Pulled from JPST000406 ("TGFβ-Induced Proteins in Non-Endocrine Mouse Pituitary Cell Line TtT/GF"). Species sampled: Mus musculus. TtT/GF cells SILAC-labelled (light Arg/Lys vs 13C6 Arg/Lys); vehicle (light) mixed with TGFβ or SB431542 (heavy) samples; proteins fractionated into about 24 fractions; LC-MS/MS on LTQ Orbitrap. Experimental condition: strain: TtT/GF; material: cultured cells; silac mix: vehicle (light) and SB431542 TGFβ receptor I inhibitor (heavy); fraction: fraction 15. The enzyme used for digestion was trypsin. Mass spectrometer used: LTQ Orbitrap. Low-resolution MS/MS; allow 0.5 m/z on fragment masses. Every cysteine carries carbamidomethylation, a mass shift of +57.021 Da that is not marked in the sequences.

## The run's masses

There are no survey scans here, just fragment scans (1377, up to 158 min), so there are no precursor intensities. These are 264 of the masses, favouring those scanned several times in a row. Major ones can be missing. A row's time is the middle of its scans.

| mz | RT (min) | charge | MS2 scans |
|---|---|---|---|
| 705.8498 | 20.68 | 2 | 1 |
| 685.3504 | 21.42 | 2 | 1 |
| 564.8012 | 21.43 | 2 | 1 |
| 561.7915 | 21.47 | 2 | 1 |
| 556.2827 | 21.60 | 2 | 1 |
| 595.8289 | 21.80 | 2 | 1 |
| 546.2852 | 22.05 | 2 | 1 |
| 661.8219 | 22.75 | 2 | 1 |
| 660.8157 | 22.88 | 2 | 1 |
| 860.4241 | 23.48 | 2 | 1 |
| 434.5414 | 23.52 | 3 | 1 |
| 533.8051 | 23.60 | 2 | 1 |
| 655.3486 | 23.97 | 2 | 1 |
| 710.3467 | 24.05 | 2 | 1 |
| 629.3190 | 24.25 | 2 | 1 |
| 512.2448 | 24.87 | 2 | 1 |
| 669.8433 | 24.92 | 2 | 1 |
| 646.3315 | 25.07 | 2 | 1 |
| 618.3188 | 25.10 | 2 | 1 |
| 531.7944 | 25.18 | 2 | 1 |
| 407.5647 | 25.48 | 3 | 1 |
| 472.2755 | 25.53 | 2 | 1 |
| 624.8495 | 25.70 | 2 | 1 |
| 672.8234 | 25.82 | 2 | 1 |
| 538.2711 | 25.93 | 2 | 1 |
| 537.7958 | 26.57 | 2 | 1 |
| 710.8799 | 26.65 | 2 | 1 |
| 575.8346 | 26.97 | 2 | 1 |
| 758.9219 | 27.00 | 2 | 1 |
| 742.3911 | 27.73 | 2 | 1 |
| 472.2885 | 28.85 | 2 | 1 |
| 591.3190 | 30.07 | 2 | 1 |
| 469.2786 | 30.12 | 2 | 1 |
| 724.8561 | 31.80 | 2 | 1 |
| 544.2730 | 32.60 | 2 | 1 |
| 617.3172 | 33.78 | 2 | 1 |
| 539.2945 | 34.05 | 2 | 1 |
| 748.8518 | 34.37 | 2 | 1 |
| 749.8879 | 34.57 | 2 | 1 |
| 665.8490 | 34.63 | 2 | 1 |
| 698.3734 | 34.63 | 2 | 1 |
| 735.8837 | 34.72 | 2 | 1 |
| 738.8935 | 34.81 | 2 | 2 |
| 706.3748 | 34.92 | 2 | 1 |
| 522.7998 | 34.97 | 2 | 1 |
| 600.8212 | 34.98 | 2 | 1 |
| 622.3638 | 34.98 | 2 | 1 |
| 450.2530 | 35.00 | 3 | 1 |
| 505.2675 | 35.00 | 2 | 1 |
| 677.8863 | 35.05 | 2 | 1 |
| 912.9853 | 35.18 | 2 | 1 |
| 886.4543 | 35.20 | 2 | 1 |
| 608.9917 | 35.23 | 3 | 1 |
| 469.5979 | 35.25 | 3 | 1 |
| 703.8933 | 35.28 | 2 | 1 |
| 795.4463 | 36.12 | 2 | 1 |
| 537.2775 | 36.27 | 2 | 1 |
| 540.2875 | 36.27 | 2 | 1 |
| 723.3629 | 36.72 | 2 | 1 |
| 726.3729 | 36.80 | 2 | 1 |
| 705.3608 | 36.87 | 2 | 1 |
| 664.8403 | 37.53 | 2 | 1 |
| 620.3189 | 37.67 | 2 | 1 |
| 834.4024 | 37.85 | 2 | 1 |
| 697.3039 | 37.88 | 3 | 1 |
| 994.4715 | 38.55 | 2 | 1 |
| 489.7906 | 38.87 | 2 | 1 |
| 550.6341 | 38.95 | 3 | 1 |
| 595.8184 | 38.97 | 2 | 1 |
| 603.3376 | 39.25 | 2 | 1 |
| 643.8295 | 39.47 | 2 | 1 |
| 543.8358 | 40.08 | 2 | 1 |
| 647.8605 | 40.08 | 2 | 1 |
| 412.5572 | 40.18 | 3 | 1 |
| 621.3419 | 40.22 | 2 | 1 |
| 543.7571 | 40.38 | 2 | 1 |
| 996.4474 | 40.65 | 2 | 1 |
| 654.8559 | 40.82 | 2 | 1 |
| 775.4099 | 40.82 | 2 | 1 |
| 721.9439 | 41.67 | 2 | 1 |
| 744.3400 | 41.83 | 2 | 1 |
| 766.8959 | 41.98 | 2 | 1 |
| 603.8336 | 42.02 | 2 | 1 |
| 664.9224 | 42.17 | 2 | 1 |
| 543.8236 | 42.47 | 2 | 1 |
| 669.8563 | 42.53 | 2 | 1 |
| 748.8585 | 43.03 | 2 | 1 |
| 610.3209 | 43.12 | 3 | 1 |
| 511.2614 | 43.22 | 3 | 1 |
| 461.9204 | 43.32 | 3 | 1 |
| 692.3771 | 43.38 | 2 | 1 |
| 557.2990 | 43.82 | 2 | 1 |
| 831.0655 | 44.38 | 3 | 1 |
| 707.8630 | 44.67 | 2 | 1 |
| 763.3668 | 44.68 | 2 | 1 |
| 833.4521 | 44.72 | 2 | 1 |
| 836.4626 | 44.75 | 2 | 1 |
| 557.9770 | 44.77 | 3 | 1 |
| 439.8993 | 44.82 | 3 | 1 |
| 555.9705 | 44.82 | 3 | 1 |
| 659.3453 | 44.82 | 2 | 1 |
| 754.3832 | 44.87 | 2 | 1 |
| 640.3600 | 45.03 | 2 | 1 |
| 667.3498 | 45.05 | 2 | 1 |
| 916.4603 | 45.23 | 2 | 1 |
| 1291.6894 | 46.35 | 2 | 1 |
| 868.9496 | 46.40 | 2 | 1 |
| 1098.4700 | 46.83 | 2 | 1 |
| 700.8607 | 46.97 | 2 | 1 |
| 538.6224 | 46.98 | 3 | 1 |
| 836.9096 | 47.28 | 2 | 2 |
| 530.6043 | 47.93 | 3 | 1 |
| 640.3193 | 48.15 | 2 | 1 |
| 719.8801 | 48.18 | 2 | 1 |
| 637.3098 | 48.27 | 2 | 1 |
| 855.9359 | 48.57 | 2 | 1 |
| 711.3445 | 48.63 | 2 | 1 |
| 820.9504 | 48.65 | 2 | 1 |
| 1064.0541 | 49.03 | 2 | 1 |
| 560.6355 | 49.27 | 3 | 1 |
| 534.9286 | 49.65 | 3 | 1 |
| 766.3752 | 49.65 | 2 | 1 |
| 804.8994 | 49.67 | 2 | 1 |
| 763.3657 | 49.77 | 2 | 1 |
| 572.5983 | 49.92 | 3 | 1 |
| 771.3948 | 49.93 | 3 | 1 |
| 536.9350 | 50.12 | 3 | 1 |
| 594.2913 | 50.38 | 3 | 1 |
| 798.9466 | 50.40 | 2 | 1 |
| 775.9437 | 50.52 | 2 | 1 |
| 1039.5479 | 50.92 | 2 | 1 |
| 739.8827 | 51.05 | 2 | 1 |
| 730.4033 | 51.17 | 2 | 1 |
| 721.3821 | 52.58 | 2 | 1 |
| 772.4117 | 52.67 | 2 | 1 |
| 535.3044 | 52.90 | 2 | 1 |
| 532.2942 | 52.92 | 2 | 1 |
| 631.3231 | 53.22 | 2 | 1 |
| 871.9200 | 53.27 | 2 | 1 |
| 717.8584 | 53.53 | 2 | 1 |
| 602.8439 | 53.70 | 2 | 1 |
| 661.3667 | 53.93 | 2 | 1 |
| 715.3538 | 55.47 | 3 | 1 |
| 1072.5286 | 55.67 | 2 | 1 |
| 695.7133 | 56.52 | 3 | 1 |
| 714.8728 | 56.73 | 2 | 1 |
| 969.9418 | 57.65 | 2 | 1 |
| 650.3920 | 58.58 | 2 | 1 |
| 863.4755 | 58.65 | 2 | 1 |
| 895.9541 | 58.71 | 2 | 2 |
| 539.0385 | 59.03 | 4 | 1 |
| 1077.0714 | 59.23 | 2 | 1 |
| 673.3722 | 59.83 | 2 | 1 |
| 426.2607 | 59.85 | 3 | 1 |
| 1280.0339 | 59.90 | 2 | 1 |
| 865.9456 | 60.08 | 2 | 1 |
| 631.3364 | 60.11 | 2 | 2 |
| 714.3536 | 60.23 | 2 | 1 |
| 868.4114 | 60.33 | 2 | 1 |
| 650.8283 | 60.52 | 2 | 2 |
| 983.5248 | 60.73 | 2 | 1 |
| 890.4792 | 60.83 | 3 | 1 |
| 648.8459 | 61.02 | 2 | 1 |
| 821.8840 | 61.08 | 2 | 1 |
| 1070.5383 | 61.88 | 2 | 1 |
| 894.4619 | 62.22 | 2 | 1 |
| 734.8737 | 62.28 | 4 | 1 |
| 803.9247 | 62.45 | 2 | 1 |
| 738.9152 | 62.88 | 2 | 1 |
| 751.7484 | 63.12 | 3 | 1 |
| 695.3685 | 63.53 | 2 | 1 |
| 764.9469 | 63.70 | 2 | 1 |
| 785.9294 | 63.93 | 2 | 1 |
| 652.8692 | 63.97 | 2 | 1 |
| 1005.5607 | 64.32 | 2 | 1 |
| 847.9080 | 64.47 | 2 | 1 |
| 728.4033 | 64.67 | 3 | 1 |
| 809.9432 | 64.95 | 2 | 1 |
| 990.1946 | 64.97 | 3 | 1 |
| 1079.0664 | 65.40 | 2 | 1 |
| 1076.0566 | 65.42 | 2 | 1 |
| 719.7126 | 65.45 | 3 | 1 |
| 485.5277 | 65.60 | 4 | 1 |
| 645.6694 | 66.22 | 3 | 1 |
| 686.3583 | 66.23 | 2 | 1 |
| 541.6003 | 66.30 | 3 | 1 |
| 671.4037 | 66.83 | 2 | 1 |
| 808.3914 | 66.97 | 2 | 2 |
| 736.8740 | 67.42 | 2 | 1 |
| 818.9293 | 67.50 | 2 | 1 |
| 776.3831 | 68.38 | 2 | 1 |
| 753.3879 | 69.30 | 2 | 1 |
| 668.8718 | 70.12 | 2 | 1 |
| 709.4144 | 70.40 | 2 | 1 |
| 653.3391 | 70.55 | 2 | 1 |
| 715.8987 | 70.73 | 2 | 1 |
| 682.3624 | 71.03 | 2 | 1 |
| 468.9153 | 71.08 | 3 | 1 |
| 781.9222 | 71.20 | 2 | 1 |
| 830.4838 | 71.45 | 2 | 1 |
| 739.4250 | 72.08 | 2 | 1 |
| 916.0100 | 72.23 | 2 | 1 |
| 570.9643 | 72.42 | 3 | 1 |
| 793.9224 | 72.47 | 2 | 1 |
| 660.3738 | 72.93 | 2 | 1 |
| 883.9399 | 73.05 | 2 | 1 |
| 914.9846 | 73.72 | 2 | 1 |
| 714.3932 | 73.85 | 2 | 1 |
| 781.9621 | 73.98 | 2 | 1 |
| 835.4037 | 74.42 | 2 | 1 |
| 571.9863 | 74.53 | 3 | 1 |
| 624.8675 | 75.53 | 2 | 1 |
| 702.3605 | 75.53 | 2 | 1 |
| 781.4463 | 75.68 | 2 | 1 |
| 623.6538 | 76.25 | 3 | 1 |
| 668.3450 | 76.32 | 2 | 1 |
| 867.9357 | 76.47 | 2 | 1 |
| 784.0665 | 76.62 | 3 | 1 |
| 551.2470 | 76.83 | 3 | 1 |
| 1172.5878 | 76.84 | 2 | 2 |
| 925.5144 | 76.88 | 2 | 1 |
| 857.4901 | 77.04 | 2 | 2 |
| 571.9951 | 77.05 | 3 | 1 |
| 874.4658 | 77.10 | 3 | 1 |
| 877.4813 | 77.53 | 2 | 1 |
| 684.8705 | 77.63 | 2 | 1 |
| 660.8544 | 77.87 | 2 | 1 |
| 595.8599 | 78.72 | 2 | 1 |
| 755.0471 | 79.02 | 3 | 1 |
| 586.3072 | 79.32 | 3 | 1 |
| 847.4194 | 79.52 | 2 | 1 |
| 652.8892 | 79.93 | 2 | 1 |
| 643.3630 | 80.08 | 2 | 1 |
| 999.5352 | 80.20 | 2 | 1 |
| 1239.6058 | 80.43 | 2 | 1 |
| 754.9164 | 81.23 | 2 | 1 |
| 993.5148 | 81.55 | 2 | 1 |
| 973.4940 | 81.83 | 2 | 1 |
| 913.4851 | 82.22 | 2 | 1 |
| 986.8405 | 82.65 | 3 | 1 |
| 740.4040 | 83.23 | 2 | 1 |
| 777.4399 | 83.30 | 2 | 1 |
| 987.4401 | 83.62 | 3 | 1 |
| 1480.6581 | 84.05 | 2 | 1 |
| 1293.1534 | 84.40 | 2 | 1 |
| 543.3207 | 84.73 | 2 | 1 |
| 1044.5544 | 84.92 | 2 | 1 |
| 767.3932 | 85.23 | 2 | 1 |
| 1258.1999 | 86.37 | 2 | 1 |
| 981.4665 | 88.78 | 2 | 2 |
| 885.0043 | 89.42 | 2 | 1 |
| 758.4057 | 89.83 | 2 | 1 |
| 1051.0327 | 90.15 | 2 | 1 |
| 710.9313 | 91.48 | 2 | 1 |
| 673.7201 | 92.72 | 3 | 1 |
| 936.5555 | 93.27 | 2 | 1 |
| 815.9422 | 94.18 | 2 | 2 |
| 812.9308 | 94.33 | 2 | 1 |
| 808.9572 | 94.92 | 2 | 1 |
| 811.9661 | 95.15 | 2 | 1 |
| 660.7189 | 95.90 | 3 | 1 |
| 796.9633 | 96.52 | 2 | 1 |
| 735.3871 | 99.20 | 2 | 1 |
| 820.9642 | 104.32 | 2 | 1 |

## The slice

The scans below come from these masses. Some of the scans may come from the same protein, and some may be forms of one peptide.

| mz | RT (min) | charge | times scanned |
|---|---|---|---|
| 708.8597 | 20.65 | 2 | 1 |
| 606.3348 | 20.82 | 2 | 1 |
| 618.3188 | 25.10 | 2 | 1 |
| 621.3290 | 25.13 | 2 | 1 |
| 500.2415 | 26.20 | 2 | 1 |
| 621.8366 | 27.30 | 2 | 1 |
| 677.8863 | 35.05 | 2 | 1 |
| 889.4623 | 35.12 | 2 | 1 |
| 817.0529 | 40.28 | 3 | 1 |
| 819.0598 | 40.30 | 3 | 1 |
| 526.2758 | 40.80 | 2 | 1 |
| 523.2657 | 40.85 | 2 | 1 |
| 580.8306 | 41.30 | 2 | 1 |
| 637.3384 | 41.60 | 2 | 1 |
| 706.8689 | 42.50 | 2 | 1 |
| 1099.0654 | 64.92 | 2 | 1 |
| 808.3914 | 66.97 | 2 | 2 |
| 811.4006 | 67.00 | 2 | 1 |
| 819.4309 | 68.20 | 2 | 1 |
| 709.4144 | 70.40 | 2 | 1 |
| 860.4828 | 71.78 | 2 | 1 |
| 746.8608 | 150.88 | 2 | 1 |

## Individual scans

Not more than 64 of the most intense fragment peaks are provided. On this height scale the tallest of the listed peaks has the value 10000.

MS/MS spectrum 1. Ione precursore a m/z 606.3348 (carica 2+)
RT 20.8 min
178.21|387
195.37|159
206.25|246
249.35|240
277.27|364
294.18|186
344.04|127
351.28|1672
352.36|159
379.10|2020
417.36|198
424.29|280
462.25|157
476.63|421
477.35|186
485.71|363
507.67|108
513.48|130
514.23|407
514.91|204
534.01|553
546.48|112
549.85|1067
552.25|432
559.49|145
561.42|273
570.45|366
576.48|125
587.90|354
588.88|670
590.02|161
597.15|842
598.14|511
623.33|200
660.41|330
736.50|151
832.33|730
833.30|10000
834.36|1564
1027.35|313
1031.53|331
Top candidate: IAGHPLAQNER[Label:13C(6)]
Match confidence: 99%
Next best: none
From: Sorting nexin-12 (Snx12, O70493)
Peaks accounted for: 424.29 y3, 552.25 y4, 623.33 y5, 833.30 y7, 485.71 y8²⁺, 1027.35 y9, 514.23 y9²⁺, 549.85 y10²⁺, 379.10 b4, 660.41 b7, 1031.53 b10, 351.28 a4, 561.42 a6, 597.15 prec-H2O²⁺, 834.36 y7+i

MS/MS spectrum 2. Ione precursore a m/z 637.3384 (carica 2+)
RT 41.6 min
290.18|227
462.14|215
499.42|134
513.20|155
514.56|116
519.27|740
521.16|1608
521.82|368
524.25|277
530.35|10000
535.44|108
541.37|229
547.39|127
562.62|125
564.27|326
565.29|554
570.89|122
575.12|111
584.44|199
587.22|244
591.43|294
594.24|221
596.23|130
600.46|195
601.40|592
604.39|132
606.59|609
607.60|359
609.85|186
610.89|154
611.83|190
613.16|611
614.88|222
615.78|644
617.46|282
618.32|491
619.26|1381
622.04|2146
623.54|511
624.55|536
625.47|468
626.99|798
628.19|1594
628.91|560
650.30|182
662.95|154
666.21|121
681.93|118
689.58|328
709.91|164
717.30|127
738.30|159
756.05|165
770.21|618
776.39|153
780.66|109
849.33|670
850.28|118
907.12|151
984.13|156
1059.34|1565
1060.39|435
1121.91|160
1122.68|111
Top candidate: TLPLCAVGGDHK[Label:13C(6)]
Match confidence: 99%
Next best: none
From: Nucleoporin Nup37 (Nup37, Q9CWU9)
Peaks accounted for: 290.18 y2, 462.14 y4, 519.27 y5, 618.32 y6, 849.33 y8, 1059.34 y10, 530.35 y10²⁺, 601.40 y6-NH3, 521.16 y10-H2O²⁺, 628.19 prec-H2O²⁺, 850.28 y8+i, 1060.39 y10+i

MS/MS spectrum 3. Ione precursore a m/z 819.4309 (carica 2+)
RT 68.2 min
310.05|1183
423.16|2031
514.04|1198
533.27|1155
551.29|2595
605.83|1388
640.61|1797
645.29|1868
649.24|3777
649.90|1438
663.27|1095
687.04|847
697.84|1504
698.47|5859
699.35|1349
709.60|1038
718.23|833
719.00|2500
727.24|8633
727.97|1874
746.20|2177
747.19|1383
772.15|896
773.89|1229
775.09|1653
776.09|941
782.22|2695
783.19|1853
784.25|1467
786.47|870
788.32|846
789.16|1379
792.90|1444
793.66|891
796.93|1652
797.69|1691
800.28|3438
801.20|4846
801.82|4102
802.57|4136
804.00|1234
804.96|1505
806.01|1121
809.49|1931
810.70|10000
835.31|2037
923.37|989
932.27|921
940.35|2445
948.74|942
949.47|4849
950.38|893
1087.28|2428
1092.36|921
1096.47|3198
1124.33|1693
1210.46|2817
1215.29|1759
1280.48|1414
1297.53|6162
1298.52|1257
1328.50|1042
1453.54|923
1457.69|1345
Top candidate: ALGVSNFNHFQIER[Label:13C(6)]
Match confidence: 99%
Next best: none
From: Aldose reductase-related protein 2 (Akr1b8, P45377)
Peaks accounted for: 310.05 y2, 423.16 y3, 551.29 y4, 835.31 y6, 949.47 y7, 1096.47 y8, 1210.46 y9, 605.83 y9²⁺, 1297.53 y10, 649.24 y10²⁺, 1453.54 y12, 727.24 y12²⁺, 940.35 b9, 1328.50 b12, 1457.69 b13, 1280.48 y10-NH3, 923.37 b9-NH3, 698.47 y5 or y11²⁺, 810.70 prec-H2O²⁺, 950.38 y7+i, 1298.52 y10+i

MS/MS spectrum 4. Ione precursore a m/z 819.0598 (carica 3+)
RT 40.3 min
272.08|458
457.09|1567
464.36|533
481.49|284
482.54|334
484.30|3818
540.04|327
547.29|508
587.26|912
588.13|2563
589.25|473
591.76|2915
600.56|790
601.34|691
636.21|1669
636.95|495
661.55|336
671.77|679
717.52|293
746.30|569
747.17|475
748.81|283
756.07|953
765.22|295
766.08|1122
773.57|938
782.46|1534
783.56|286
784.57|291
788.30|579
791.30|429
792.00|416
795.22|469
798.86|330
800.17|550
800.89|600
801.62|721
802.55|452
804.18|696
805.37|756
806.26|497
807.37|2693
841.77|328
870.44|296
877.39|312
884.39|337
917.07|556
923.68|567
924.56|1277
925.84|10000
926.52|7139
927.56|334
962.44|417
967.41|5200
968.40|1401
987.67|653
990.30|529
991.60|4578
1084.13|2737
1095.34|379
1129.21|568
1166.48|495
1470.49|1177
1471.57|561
Top candidate: QCGQMPATATTAAAQPPTAHGPER[Label:13C(6)]
Match confidence: 99%
Next best: none
From: BAG family molecular chaperone regulator 3 (Bag3, Q9JLV1)
Peaks accounted for: 464.36 y4, 773.57 y7, 870.44 y8, 967.41 y9, 484.30 y9²⁺, 756.07 y15²⁺, 925.84 y19²⁺, 991.60 y20²⁺, 1084.13 y22²⁺, 782.46 y16-H2O²⁺, 272.08 b2-NH3, 457.09 b4-NH3, 587.26 b5-H2O, 588.13 b5-NH3, 636.21 b13-H2O²⁺, 784.57 b16-H2O²⁺, 589.25 b5-NH3+i, 968.40 y9+i

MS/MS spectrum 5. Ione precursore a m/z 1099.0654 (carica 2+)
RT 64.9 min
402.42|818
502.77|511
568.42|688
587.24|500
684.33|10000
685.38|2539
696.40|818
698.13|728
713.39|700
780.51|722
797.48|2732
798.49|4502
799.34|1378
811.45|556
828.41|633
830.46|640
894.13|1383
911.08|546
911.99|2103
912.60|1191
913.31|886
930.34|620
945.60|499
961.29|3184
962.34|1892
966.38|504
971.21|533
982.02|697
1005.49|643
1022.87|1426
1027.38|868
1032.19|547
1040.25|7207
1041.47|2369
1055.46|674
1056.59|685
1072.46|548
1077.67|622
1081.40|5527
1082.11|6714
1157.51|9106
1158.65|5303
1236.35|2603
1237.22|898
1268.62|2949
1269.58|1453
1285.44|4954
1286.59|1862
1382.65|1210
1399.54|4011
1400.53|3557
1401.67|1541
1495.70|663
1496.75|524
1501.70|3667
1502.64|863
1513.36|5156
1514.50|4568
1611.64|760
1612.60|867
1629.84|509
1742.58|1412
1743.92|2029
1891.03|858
Top candidate: AFHITNDEPIPFWTFLSR[Label:13C(6)]
Match confidence: 50%
Next best: other (prob. 50%)
From: Sterol-4-alpha-carboxylate 3-dehydrogenase, decarboxylating (Nsdhl, Q9R1J0), if the peptide is right
Peaks accounted for: 1513.36 y12, 684.33 b6, 1382.65 b12, 1495.70 y12-H2O, 912.60 y15-H2O²⁺, 911.08 b8-NH3, 685.38 b6+i, 1514.50 y12+i

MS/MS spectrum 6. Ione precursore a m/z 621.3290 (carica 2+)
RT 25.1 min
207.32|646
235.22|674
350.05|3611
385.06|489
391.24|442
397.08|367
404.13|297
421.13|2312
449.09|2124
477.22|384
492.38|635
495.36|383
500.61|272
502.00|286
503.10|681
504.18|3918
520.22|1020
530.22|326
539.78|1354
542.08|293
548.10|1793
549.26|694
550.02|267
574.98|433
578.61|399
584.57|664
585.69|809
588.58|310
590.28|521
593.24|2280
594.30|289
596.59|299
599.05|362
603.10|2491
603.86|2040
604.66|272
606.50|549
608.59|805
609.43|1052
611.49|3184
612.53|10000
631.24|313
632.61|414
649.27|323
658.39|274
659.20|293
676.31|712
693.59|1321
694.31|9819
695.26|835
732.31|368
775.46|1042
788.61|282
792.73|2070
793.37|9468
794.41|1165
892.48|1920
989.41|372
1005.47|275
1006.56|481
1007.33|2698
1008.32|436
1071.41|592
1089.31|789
Top candidate: YADVVTTTTHK[Label:13C(6)]
Match confidence: 99%
Next best: none
From: Serine hydroxymethyltransferase, mitochondrial (Shmt2, Q9CZN7)
Peaks accounted for: 391.24 y3, 593.24 y5, 694.31 y6, 793.37 y7, 892.48 y8, 1007.33 y9, 504.18 y9²⁺, 539.78 y10²⁺, 350.05 b3, 449.09 b4, 548.10 b5, 649.27 b6, 1089.31 b10, 676.31 y6-H2O, 989.41 y9-H2O, 530.22 b5-H2O, 631.24 b6-H2O, 732.31 b7-H2O, 1071.41 b10-H2O, 421.13 a4, 520.22 a5, 612.53 prec-H2O²⁺, 549.26 b5+i, 594.30 y5+i, 695.26 y6+i, 794.41 y7+i, 1008.32 y9+i

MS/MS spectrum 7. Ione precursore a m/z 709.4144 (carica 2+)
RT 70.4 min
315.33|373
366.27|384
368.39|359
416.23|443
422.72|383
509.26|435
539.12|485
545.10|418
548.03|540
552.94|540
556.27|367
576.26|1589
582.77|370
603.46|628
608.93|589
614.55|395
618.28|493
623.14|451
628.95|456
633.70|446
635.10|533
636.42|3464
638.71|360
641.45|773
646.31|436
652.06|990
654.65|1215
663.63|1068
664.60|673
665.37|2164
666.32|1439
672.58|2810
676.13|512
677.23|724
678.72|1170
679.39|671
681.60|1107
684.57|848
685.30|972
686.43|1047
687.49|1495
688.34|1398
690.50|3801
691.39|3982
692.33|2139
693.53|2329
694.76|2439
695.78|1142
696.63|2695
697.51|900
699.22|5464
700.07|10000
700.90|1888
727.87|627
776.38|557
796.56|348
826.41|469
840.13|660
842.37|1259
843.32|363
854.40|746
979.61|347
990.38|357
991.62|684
Top candidate: LSLLHYDPIVNK[Label:13C(6)]
Match confidence: 99%
Next best: none
From: Large ribosomal subunit protein bL33m (Mrpl33, Q9CQP0)
Peaks accounted for: 366.27 y3, 576.26 y5, 691.39 y6, 854.40 y7, 991.62 y8, 842.37 b7, 700.07 prec-H2O²⁺, 692.33 y6+i, 843.32 b7+i

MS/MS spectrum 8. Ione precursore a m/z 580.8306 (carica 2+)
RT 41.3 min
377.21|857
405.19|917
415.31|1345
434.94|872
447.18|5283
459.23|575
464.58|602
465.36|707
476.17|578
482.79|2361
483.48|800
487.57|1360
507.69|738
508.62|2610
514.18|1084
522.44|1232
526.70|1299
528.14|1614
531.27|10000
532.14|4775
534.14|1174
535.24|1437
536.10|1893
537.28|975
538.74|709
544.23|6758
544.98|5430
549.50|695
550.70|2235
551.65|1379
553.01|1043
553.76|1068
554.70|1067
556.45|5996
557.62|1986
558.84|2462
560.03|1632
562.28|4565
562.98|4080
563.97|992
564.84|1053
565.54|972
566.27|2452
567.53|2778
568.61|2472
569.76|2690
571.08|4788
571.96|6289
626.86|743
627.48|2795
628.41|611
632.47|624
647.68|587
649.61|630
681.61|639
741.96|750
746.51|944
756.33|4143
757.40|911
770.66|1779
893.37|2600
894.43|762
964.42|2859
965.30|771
Top candidate: VPAHEVLFSR[Label:13C(6)]
Match confidence: 99%
Next best: none
From: Dysferlin (Dysf, Q9ESD7)
Peaks accounted for: 528.14 y4, 756.33 y6, 964.42 y8, 482.79 y8²⁺, 531.27 y9²⁺, 405.19 b4, 534.14 b5, 377.21 a4, 447.18 y7²⁺ or b8²⁺, 893.37 y7 or b8, 571.96 prec-H2O²⁺, 757.40 y6+i, 965.30 y8+i

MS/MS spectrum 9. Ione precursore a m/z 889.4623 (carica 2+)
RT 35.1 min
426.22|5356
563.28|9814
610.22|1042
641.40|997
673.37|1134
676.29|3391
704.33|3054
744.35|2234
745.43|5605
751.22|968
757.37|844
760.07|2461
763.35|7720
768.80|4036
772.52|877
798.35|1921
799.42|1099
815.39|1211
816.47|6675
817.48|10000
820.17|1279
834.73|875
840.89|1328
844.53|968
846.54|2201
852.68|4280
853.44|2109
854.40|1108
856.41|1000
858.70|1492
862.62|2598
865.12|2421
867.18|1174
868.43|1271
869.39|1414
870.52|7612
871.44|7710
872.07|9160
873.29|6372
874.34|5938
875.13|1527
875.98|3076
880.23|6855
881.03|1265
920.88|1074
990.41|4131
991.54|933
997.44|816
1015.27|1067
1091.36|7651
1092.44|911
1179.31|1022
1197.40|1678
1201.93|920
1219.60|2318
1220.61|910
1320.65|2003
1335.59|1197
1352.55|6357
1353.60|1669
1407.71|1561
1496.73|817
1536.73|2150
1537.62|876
Top candidate: LQESTQTVQSLHGSTR[Label:13C(6)]
Match confidence: 99%
Next best: none
From: Serine/threonine-protein kinase MRCK beta (Cdc42bpb, Q7TT50)
Peaks accounted for: 426.22 y4, 563.28 y5, 676.29 y6, 763.35 y7, 990.41 y9, 1091.36 y10, 1219.60 y11, 610.22 y11²⁺, 1320.65 y12, 1407.71 y13, 704.33 y13²⁺, 1536.73 y14, 768.80 y14²⁺, 1352.55 b12, 1496.73 b14, 869.39 b8-H2O, 997.44 b9-H2O, 1335.59 b12-NH3, 880.23 prec-H2O²⁺, 991.54 y9+i, 1092.44 y10+i, 1220.61 y11+i, 1353.60 b12+i, 1537.62 y14+i

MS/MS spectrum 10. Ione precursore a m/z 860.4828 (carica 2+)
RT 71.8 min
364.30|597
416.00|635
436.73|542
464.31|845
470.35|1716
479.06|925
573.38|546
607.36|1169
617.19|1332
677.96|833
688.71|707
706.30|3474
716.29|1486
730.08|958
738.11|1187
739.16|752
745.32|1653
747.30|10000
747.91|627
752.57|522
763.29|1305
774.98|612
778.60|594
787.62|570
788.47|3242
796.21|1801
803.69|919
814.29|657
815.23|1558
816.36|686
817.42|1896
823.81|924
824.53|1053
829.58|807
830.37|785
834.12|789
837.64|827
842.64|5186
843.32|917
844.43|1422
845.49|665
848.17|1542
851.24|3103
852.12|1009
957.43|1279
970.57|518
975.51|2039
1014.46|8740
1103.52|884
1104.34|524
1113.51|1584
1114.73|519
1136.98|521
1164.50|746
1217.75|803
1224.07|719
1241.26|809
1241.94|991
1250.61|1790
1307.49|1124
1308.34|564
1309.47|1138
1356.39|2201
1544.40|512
Top candidate: LLHDQVGVIQFGPYK[Label:13C(6)]
Match confidence: 99%
Next best: none
From: Coatomer subunit alpha (Copa, Q8CIE6)
Peaks accounted for: 617.19 y5, 745.32 y6, 957.43 y8, 1014.46 y9, 1113.51 y10, 747.30 y13²⁺, 479.06 b4, 607.36 b5, 706.30 b6, 763.29 b7, 975.51 b9, 1103.52 b10, 1250.61 b11, 1307.49 b12, 844.43 b8-H2O, 851.24 prec-H2O²⁺, 1104.34 b10+i, 1308.34 b12+i

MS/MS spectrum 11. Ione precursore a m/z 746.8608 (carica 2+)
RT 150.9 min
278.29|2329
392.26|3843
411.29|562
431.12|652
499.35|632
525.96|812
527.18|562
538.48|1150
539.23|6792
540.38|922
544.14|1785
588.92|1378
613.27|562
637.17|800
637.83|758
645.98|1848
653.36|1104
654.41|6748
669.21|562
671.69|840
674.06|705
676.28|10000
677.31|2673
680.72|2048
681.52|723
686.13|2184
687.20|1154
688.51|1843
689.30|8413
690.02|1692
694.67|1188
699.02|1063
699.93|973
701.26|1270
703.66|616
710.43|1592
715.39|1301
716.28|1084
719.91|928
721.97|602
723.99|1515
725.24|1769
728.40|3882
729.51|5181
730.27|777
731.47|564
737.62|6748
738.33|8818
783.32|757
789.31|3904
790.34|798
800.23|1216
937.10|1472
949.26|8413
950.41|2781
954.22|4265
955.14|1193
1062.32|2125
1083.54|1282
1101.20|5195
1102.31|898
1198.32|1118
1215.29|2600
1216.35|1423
Top candidate: DSNNLCLHFNPR[Label:13C(6)]
Match confidence: 99%
Next best: none
From: Galectin-1 (Lgals1, P16045)
Peaks accounted for: 278.29 y2, 392.26 y3, 539.23 y4, 676.28 y5, 789.31 y6, 949.26 y7, 1062.32 y8, 588.92 y9²⁺, 645.98 y10²⁺, 689.30 y11²⁺, 431.12 b4, 544.14 b5, 954.22 b8, 1101.20 b9, 1215.29 b10, 525.96 b5-H2O, 686.13 b6-H2O, 800.23 b7-NH3, 1198.32 b10-NH3, 737.62 prec-H2O²⁺, 540.38 y4+i, 677.31 y5+i, 687.20 b6-H2O+i, 790.34 y6+i, 950.41 y7+i, 955.14 b8+i, 1102.31 b9+i, 1216.35 b10+i

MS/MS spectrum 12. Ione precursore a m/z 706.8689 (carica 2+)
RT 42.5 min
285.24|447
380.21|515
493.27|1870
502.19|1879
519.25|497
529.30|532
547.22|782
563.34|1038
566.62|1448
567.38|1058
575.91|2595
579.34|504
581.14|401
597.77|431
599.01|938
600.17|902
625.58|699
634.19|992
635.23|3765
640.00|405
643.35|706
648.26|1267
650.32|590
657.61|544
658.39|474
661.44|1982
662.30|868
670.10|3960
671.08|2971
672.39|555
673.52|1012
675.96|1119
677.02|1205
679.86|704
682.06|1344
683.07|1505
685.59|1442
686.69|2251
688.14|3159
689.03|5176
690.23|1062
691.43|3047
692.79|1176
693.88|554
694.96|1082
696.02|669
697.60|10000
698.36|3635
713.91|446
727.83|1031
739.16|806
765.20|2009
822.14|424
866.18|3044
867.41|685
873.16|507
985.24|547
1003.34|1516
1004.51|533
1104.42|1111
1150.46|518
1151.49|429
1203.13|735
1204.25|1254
Top candidate: VYFHTDAAQAVGK[Label:13C(6)]
Match confidence: 99%
Next best: none
From: Cysteine desulfurase (Nfs1, Q9Z1J3)
Peaks accounted for: 380.21 y4, 579.34 y6, 650.32 y7, 765.20 y8, 866.18 y9, 1003.34 y10, 502.19 y10²⁺, 1150.46 y11, 575.91 y11²⁺, 547.22 b4, 648.26 b5, 1104.42 b10, 985.24 y10-H2O, 493.27 y10-H2O²⁺, 519.25 a4, 697.60 prec-H2O²⁺, 1004.51 y10+i, 1151.49 y11+i

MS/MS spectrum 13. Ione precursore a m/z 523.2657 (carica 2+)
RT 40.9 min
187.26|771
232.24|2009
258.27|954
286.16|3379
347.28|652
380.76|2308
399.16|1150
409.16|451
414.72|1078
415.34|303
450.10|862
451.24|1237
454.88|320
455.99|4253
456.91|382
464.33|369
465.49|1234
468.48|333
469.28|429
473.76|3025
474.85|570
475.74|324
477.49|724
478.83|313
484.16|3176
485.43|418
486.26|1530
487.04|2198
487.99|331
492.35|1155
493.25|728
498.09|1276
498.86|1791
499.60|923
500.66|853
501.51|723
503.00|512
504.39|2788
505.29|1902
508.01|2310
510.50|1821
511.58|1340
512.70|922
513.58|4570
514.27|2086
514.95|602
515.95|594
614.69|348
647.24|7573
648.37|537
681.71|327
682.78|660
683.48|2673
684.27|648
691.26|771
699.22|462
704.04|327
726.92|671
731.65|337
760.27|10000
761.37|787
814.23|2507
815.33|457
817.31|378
Top candidate: VWLYHDGR
Match confidence: 99%
Next best: none
From: Carnitine O-palmitoyltransferase 1, liver isoform (Cpt1a, P97742)
Peaks accounted for: 484.16 y4, 647.24 y5, 760.27 y6, 380.76 y6²⁺, 473.76 y7²⁺, 286.16 b2, 399.16 b3, 699.22 b5, 814.23 b6, 514.27 prec-H2O²⁺, 648.37 y5+i, 761.37 y6+i, 815.33 b6+i

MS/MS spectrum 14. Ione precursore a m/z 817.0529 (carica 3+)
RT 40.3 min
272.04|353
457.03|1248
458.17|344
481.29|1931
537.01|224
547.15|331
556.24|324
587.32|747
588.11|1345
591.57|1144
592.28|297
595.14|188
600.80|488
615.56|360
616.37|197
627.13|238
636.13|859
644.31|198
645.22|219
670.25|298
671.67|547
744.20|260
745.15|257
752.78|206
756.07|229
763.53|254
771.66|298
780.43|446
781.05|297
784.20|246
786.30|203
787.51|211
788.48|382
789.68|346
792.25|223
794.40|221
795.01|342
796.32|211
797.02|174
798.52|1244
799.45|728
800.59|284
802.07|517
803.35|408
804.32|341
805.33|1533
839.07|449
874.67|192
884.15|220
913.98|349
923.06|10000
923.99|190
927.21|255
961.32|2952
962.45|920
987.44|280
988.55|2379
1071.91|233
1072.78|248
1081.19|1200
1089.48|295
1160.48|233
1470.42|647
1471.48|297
Against scan 4, the neutral mass is about 6.02 Da lighter. Moved by the same mass, divided by the ion's charge: that scan's y9 to 961.32, y9²⁺ to 481.29, y19²⁺ to 923.06, y20²⁺ to 988.55, y22²⁺ to 1081.19.
Top candidate: QCGQMPATATTAAAQPPTAHGPER
Match confidence: 99%
Next best: none
From: BAG family molecular chaperone regulator 3 (Bag3, Q9JLV1)
Peaks accounted for: 961.32 y9, 481.29 y9²⁺, 1089.48 y10, 1160.48 y11, 788.48 y16²⁺, 839.07 y17²⁺, 923.06 y19²⁺, 988.55 y20²⁺, 1081.19 y22²⁺, 272.04 b2-NH3, 457.03 b4-NH3, 588.11 b5-NH3, 600.80 b12-H2O²⁺, 636.13 b13-H2O²⁺, 962.45 y9+i

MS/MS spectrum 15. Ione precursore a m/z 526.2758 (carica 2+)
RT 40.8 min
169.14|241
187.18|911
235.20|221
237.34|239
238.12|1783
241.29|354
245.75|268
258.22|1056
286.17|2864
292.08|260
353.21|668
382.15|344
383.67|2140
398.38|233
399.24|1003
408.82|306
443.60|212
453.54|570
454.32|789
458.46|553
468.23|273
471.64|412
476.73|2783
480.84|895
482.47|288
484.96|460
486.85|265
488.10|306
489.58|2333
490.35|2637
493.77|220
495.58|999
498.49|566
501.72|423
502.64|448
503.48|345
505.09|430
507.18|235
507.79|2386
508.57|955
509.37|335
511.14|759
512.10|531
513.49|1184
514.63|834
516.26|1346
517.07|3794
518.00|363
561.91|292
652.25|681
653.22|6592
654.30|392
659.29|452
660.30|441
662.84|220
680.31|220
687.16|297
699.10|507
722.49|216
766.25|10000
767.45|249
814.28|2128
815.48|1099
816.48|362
Relative to scan 13, this peptide measures about 6.02 Da heavier. Shared peaks include that scan's b2, b3 and b6. Shifted by that mass, divided by the ion's charge: that scan's y4 to 490.35, y5 to 653.22, y6 to 766.25, y6²⁺ to 383.67, y7²⁺ to 476.73.
Top candidate: VWLYHDGR[Label:13C(6)]
Match confidence: 99%
Next best: none
From: Carnitine O-palmitoyltransferase 1, liver isoform (Cpt1a, P97742)
Peaks accounted for: 238.12 y2, 353.21 y3, 490.35 y4, 653.22 y5, 766.25 y6, 383.67 y6²⁺, 476.73 y7²⁺, 286.17 b2, 399.24 b3, 814.28 b6, 258.22 a2, 517.07 prec-H2O²⁺, 654.30 y5+i

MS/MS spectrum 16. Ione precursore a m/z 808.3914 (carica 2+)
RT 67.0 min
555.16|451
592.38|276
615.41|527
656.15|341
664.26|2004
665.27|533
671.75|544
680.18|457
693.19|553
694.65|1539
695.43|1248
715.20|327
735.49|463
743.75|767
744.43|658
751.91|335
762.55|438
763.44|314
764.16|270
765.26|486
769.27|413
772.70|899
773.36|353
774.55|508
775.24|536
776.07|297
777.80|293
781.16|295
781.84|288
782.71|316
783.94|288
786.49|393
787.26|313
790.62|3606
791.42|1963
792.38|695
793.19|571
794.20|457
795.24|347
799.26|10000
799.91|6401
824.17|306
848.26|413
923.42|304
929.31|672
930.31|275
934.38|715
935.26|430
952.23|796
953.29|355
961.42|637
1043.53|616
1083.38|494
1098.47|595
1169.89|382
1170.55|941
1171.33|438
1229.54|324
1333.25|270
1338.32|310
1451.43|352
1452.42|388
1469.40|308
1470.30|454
Top candidate: EGSIWNHQPCFLK
Match confidence: 99%
Next best: none
From: Vesicular integral-membrane protein VIP36 (Lman2, Q9DBH5)
Peaks accounted for: 664.26 y5, 929.31 y7, 1043.53 y8, 1229.54 y9, 824.17 b7, 952.23 b8, 555.16 b5-H2O, 934.38 b8-H2O, 799.26 prec-H2O²⁺, 665.27 y5+i, 930.31 y7+i, 953.29 b8+i

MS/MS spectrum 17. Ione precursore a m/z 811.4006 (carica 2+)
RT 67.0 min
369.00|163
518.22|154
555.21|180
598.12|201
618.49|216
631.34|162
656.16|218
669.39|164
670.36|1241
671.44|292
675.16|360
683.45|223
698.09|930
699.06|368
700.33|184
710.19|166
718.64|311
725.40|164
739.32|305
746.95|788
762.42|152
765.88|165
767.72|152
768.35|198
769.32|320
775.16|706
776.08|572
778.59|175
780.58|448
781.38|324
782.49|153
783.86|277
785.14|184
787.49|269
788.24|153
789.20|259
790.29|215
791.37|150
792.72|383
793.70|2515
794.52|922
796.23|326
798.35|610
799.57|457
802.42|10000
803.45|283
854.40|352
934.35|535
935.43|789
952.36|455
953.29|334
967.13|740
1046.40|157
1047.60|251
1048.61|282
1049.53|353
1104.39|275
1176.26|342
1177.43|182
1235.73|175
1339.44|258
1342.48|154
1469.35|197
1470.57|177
Top candidate: EGSIWNHQPCFLK[Label:13C(6)]
Match confidence: 99%
Next best: none
From: Vesicular integral-membrane protein VIP36 (Lman2, Q9DBH5)
Peaks accounted for: 670.36 y5, 798.35 y6, 618.49 y9²⁺, 746.95 y12²⁺, 952.36 b8, 934.35 b8-H2O, 1339.44 b11-NH3, 802.42 prec-H2O²⁺, 671.44 y5+i, 953.29 b8+i

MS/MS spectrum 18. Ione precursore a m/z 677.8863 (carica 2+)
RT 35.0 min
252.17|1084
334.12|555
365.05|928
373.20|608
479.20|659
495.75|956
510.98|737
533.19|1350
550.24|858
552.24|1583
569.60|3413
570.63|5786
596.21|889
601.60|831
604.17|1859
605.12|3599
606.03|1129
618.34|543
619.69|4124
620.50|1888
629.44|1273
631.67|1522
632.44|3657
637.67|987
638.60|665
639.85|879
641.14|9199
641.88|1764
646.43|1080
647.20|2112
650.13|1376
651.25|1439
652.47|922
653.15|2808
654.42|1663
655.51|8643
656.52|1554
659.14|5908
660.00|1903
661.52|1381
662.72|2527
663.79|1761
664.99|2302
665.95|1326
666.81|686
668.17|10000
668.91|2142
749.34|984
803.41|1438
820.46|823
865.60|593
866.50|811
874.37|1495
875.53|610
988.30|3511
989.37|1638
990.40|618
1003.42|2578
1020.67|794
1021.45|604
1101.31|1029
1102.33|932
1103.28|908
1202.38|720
Top candidate: TLHHECVILVK[Label:13C(6)]
Match confidence: 75%
Next best: other (prob. 25%)
From: ADP-sugar pyrophosphatase (Nudt5, Q9JKX6), if the peptide is right
Peaks accounted for: 252.17 y2, 365.05 y3, 866.50 y7, 1003.42 y8, 570.63 y9²⁺, 618.34 b5, 334.12 b3-H2O, 668.91 prec-H2O²⁺

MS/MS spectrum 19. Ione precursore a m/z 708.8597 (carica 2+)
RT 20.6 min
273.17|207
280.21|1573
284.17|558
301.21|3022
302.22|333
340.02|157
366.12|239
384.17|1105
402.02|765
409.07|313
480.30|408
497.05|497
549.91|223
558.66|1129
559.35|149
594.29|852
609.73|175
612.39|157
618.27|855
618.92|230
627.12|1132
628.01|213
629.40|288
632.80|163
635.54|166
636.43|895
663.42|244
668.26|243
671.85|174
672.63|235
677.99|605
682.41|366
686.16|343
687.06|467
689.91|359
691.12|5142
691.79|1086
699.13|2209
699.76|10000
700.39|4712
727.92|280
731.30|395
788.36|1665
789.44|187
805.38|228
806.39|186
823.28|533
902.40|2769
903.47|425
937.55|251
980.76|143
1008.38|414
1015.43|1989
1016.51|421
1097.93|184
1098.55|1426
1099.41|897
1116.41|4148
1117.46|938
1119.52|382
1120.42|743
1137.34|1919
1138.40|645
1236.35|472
Top candidate: YHTINGHNAEVR[Label:13C(6)]
Match confidence: 99%
Next best: none
From: Heterogeneous nuclear ribonucleoproteins A2/B1 (Hnrnpa2b1, O88569)
Peaks accounted for: 280.21 y2, 409.07 y3, 480.30 y4, 594.29 y5, 731.30 y6, 366.12 y6²⁺, 788.36 y7, 902.40 y8, 1015.43 y9, 1116.41 y10, 558.66 y10²⁺, 627.12 y11²⁺, 301.21 b2, 402.02 b3, 629.40 b5, 686.16 b6, 823.28 b7, 937.55 b8, 1008.38 b9, 1137.34 b10, 1098.55 y10-H2O, 618.27 y11-H2O²⁺, 384.17 b3-H2O, 497.05 b4-H2O, 668.26 b6-H2O, 805.38 b7-H2O, 1119.52 b10-H2O, 1120.42 b10-NH3, 273.17 a2, 699.76 prec-H2O²⁺, 789.44 y7+i, 903.47 y8+i, 1016.51 y9+i, 1099.41 y10-H2O+i, 1117.46 y10+i, 1138.40 b10+i

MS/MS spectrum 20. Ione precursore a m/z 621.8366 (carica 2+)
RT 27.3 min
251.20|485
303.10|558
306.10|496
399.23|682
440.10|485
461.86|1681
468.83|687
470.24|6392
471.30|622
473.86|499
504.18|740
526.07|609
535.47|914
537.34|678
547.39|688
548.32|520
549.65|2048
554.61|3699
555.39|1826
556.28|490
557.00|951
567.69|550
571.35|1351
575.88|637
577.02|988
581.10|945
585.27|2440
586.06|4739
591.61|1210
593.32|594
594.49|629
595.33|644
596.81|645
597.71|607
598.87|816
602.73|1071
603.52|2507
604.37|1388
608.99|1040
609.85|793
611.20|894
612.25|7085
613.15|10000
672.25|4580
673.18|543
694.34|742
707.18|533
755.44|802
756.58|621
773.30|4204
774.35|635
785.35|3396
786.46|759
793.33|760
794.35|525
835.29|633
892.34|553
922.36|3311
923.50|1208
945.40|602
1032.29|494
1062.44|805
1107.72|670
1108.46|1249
Top candidate: K[Label:13C(6)]GEHLSDAFAR[Label:13C(6)]
Match confidence: 99%
Next best: none
From: Glutathione S-transferase theta-1 (Gstt1, Q64471)
Peaks accounted for: 399.23 y3, 470.24 y4, 585.27 y5, 672.25 y6, 785.35 y7, 922.36 y8, 461.86 y8²⁺, 1108.46 y10, 554.61 y10²⁺, 571.35 b5, 773.30 b7, 1062.44 b10, 303.10 b3-H2O, 440.10 b4-H2O, 613.15 prec-H2O²⁺, 471.30 y4+i, 673.18 y6+i, 774.35 b7+i, 786.46 y7+i, 923.50 y8+i

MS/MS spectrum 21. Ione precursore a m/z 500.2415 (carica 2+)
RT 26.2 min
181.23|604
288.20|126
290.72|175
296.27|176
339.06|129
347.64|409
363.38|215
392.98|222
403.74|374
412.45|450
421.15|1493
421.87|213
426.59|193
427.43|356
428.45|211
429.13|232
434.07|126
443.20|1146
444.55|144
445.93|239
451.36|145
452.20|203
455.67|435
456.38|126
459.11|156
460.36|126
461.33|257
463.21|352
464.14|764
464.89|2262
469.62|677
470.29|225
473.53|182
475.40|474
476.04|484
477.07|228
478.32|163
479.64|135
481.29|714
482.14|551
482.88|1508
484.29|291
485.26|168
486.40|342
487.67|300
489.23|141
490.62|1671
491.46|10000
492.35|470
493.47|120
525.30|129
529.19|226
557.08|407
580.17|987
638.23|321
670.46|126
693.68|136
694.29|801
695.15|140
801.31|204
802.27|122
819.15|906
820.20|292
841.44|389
Top candidate: ASFNHFDR[Label:13C(6)]
Match confidence: 99%
Next best: none
From: Alpha-actinin-1 (Actn1, Q7TPR4) (or a close relative)
Peaks accounted for: 181.23 y1, 443.20 y3, 580.17 y4, 694.29 y5, 347.64 y5²⁺, 841.44 y6, 421.15 y6²⁺, 464.89 y7²⁺, 557.08 b5, 819.15 b7, 801.31 b7-H2O, 529.19 a5, 491.46 prec-H2O²⁺, 695.15 y5+i, 820.20 b7+i

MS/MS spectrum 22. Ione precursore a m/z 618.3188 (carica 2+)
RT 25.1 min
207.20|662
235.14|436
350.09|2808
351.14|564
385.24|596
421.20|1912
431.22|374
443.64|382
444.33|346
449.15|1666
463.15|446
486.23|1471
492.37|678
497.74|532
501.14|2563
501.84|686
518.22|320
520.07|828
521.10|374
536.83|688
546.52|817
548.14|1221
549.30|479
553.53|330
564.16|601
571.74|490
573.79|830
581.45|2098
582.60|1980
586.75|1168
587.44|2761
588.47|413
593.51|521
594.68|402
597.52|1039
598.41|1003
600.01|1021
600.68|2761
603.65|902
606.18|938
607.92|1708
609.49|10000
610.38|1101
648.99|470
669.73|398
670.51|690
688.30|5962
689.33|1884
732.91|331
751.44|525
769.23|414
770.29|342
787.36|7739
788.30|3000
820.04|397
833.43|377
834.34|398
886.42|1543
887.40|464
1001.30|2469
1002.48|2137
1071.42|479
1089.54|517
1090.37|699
Against scan 6, this peptide measures about 6.02 Da lighter. The peaks in common include scan 6's b3, b4, b5 and b10. Moved by the same mass: scan 6's y3 to 385.24, y5 to 587.44, y6 to 688.30, y7 to 787.36, y8 to 886.42.
Top candidate: YADVVTTTTHK
Match confidence: 99%
Next best: none
From: Serine hydroxymethyltransferase, mitochondrial (Shmt2, Q9CZN7)
Peaks accounted for: 385.24 y3, 486.23 y4, 587.44 y5, 688.30 y6, 787.36 y7, 886.42 y8, 501.14 y9²⁺, 235.14 b2, 350.09 b3, 449.15 b4, 548.14 b5, 1089.54 b10, 431.22 b4-H2O, 833.43 b8-H2O, 1071.42 b10-H2O, 207.20 a2, 421.20 a4, 609.49 prec-H2O²⁺, 351.14 b3+i, 549.30 b5+i, 588.47 y5+i, 689.33 y6+i, 788.30 y7+i, 887.40 y8+i

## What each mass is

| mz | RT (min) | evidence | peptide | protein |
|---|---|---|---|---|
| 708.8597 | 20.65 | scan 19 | YHTINGHNAEVR[Label:13C(6)] | Hnrnpa2b1 |
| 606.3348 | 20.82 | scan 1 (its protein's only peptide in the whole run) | IAGHPLAQNER[Label:13C(6)] | Snx12 (rests on one peptide) |
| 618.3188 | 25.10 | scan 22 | YADVVTTTTHK | Shmt2 |
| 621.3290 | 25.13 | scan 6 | YADVVTTTTHK[Label:13C(6)] | Shmt2 |
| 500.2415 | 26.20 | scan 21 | ASFNHFDR[Label:13C(6)] | Actn1 (or a close relative) |
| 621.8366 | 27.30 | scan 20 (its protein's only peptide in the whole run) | K[Label:13C(6)]GEHLSDAFAR[Label:13C(6)] | Gstt1 (rests on one peptide) |
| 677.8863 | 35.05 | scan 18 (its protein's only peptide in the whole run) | TLHHECVILVK[Label:13C(6)] (uncertain) | Nudt5, if the peptide is right (rests on one peptide) |
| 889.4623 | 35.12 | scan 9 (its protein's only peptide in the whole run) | LQESTQTVQSLHGSTR[Label:13C(6)] | Cdc42bpb (rests on one peptide) |
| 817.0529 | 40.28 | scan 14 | QCGQMPATATTAAAQPPTAHGPER | Bag3 |
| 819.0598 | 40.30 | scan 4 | QCGQMPATATTAAAQPPTAHGPER[Label:13C(6)] | Bag3 |
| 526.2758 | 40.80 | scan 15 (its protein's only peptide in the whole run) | VWLYHDGR[Label:13C(6)] | Cpt1a (rests on one peptide) |
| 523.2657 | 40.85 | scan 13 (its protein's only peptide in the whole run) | VWLYHDGR | Cpt1a (rests on one peptide) |
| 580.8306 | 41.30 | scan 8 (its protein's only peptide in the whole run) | VPAHEVLFSR[Label:13C(6)] | Dysf (rests on one peptide) |
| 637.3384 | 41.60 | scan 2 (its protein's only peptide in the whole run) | TLPLCAVGGDHK[Label:13C(6)] | Nup37 (rests on one peptide) |
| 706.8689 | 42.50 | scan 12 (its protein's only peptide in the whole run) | VYFHTDAAQAVGK[Label:13C(6)] | Nfs1 (rests on one peptide) |
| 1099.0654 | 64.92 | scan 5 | AFHITNDEPIPFWTFLSR[Label:13C(6)] (uncertain) | Nsdhl, if the peptide is right |
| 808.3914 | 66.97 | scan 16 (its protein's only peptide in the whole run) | EGSIWNHQPCFLK | Lman2 (rests on one peptide) |
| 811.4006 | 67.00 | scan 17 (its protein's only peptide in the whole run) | EGSIWNHQPCFLK[Label:13C(6)] | Lman2 (rests on one peptide) |
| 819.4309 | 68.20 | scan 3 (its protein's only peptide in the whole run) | ALGVSNFNHFQIER[Label:13C(6)] | Akr1b8 (rests on one peptide) |
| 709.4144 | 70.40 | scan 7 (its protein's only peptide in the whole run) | LSLLHYDPIVNK[Label:13C(6)] | Mrpl33 (rests on one peptide) |
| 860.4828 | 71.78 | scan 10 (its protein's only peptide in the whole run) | LLHDQVGVIQFGPYK[Label:13C(6)] | Copa (rests on one peptide) |
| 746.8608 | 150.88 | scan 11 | DSNNLCLHFNPR[Label:13C(6)] | Lgals1 |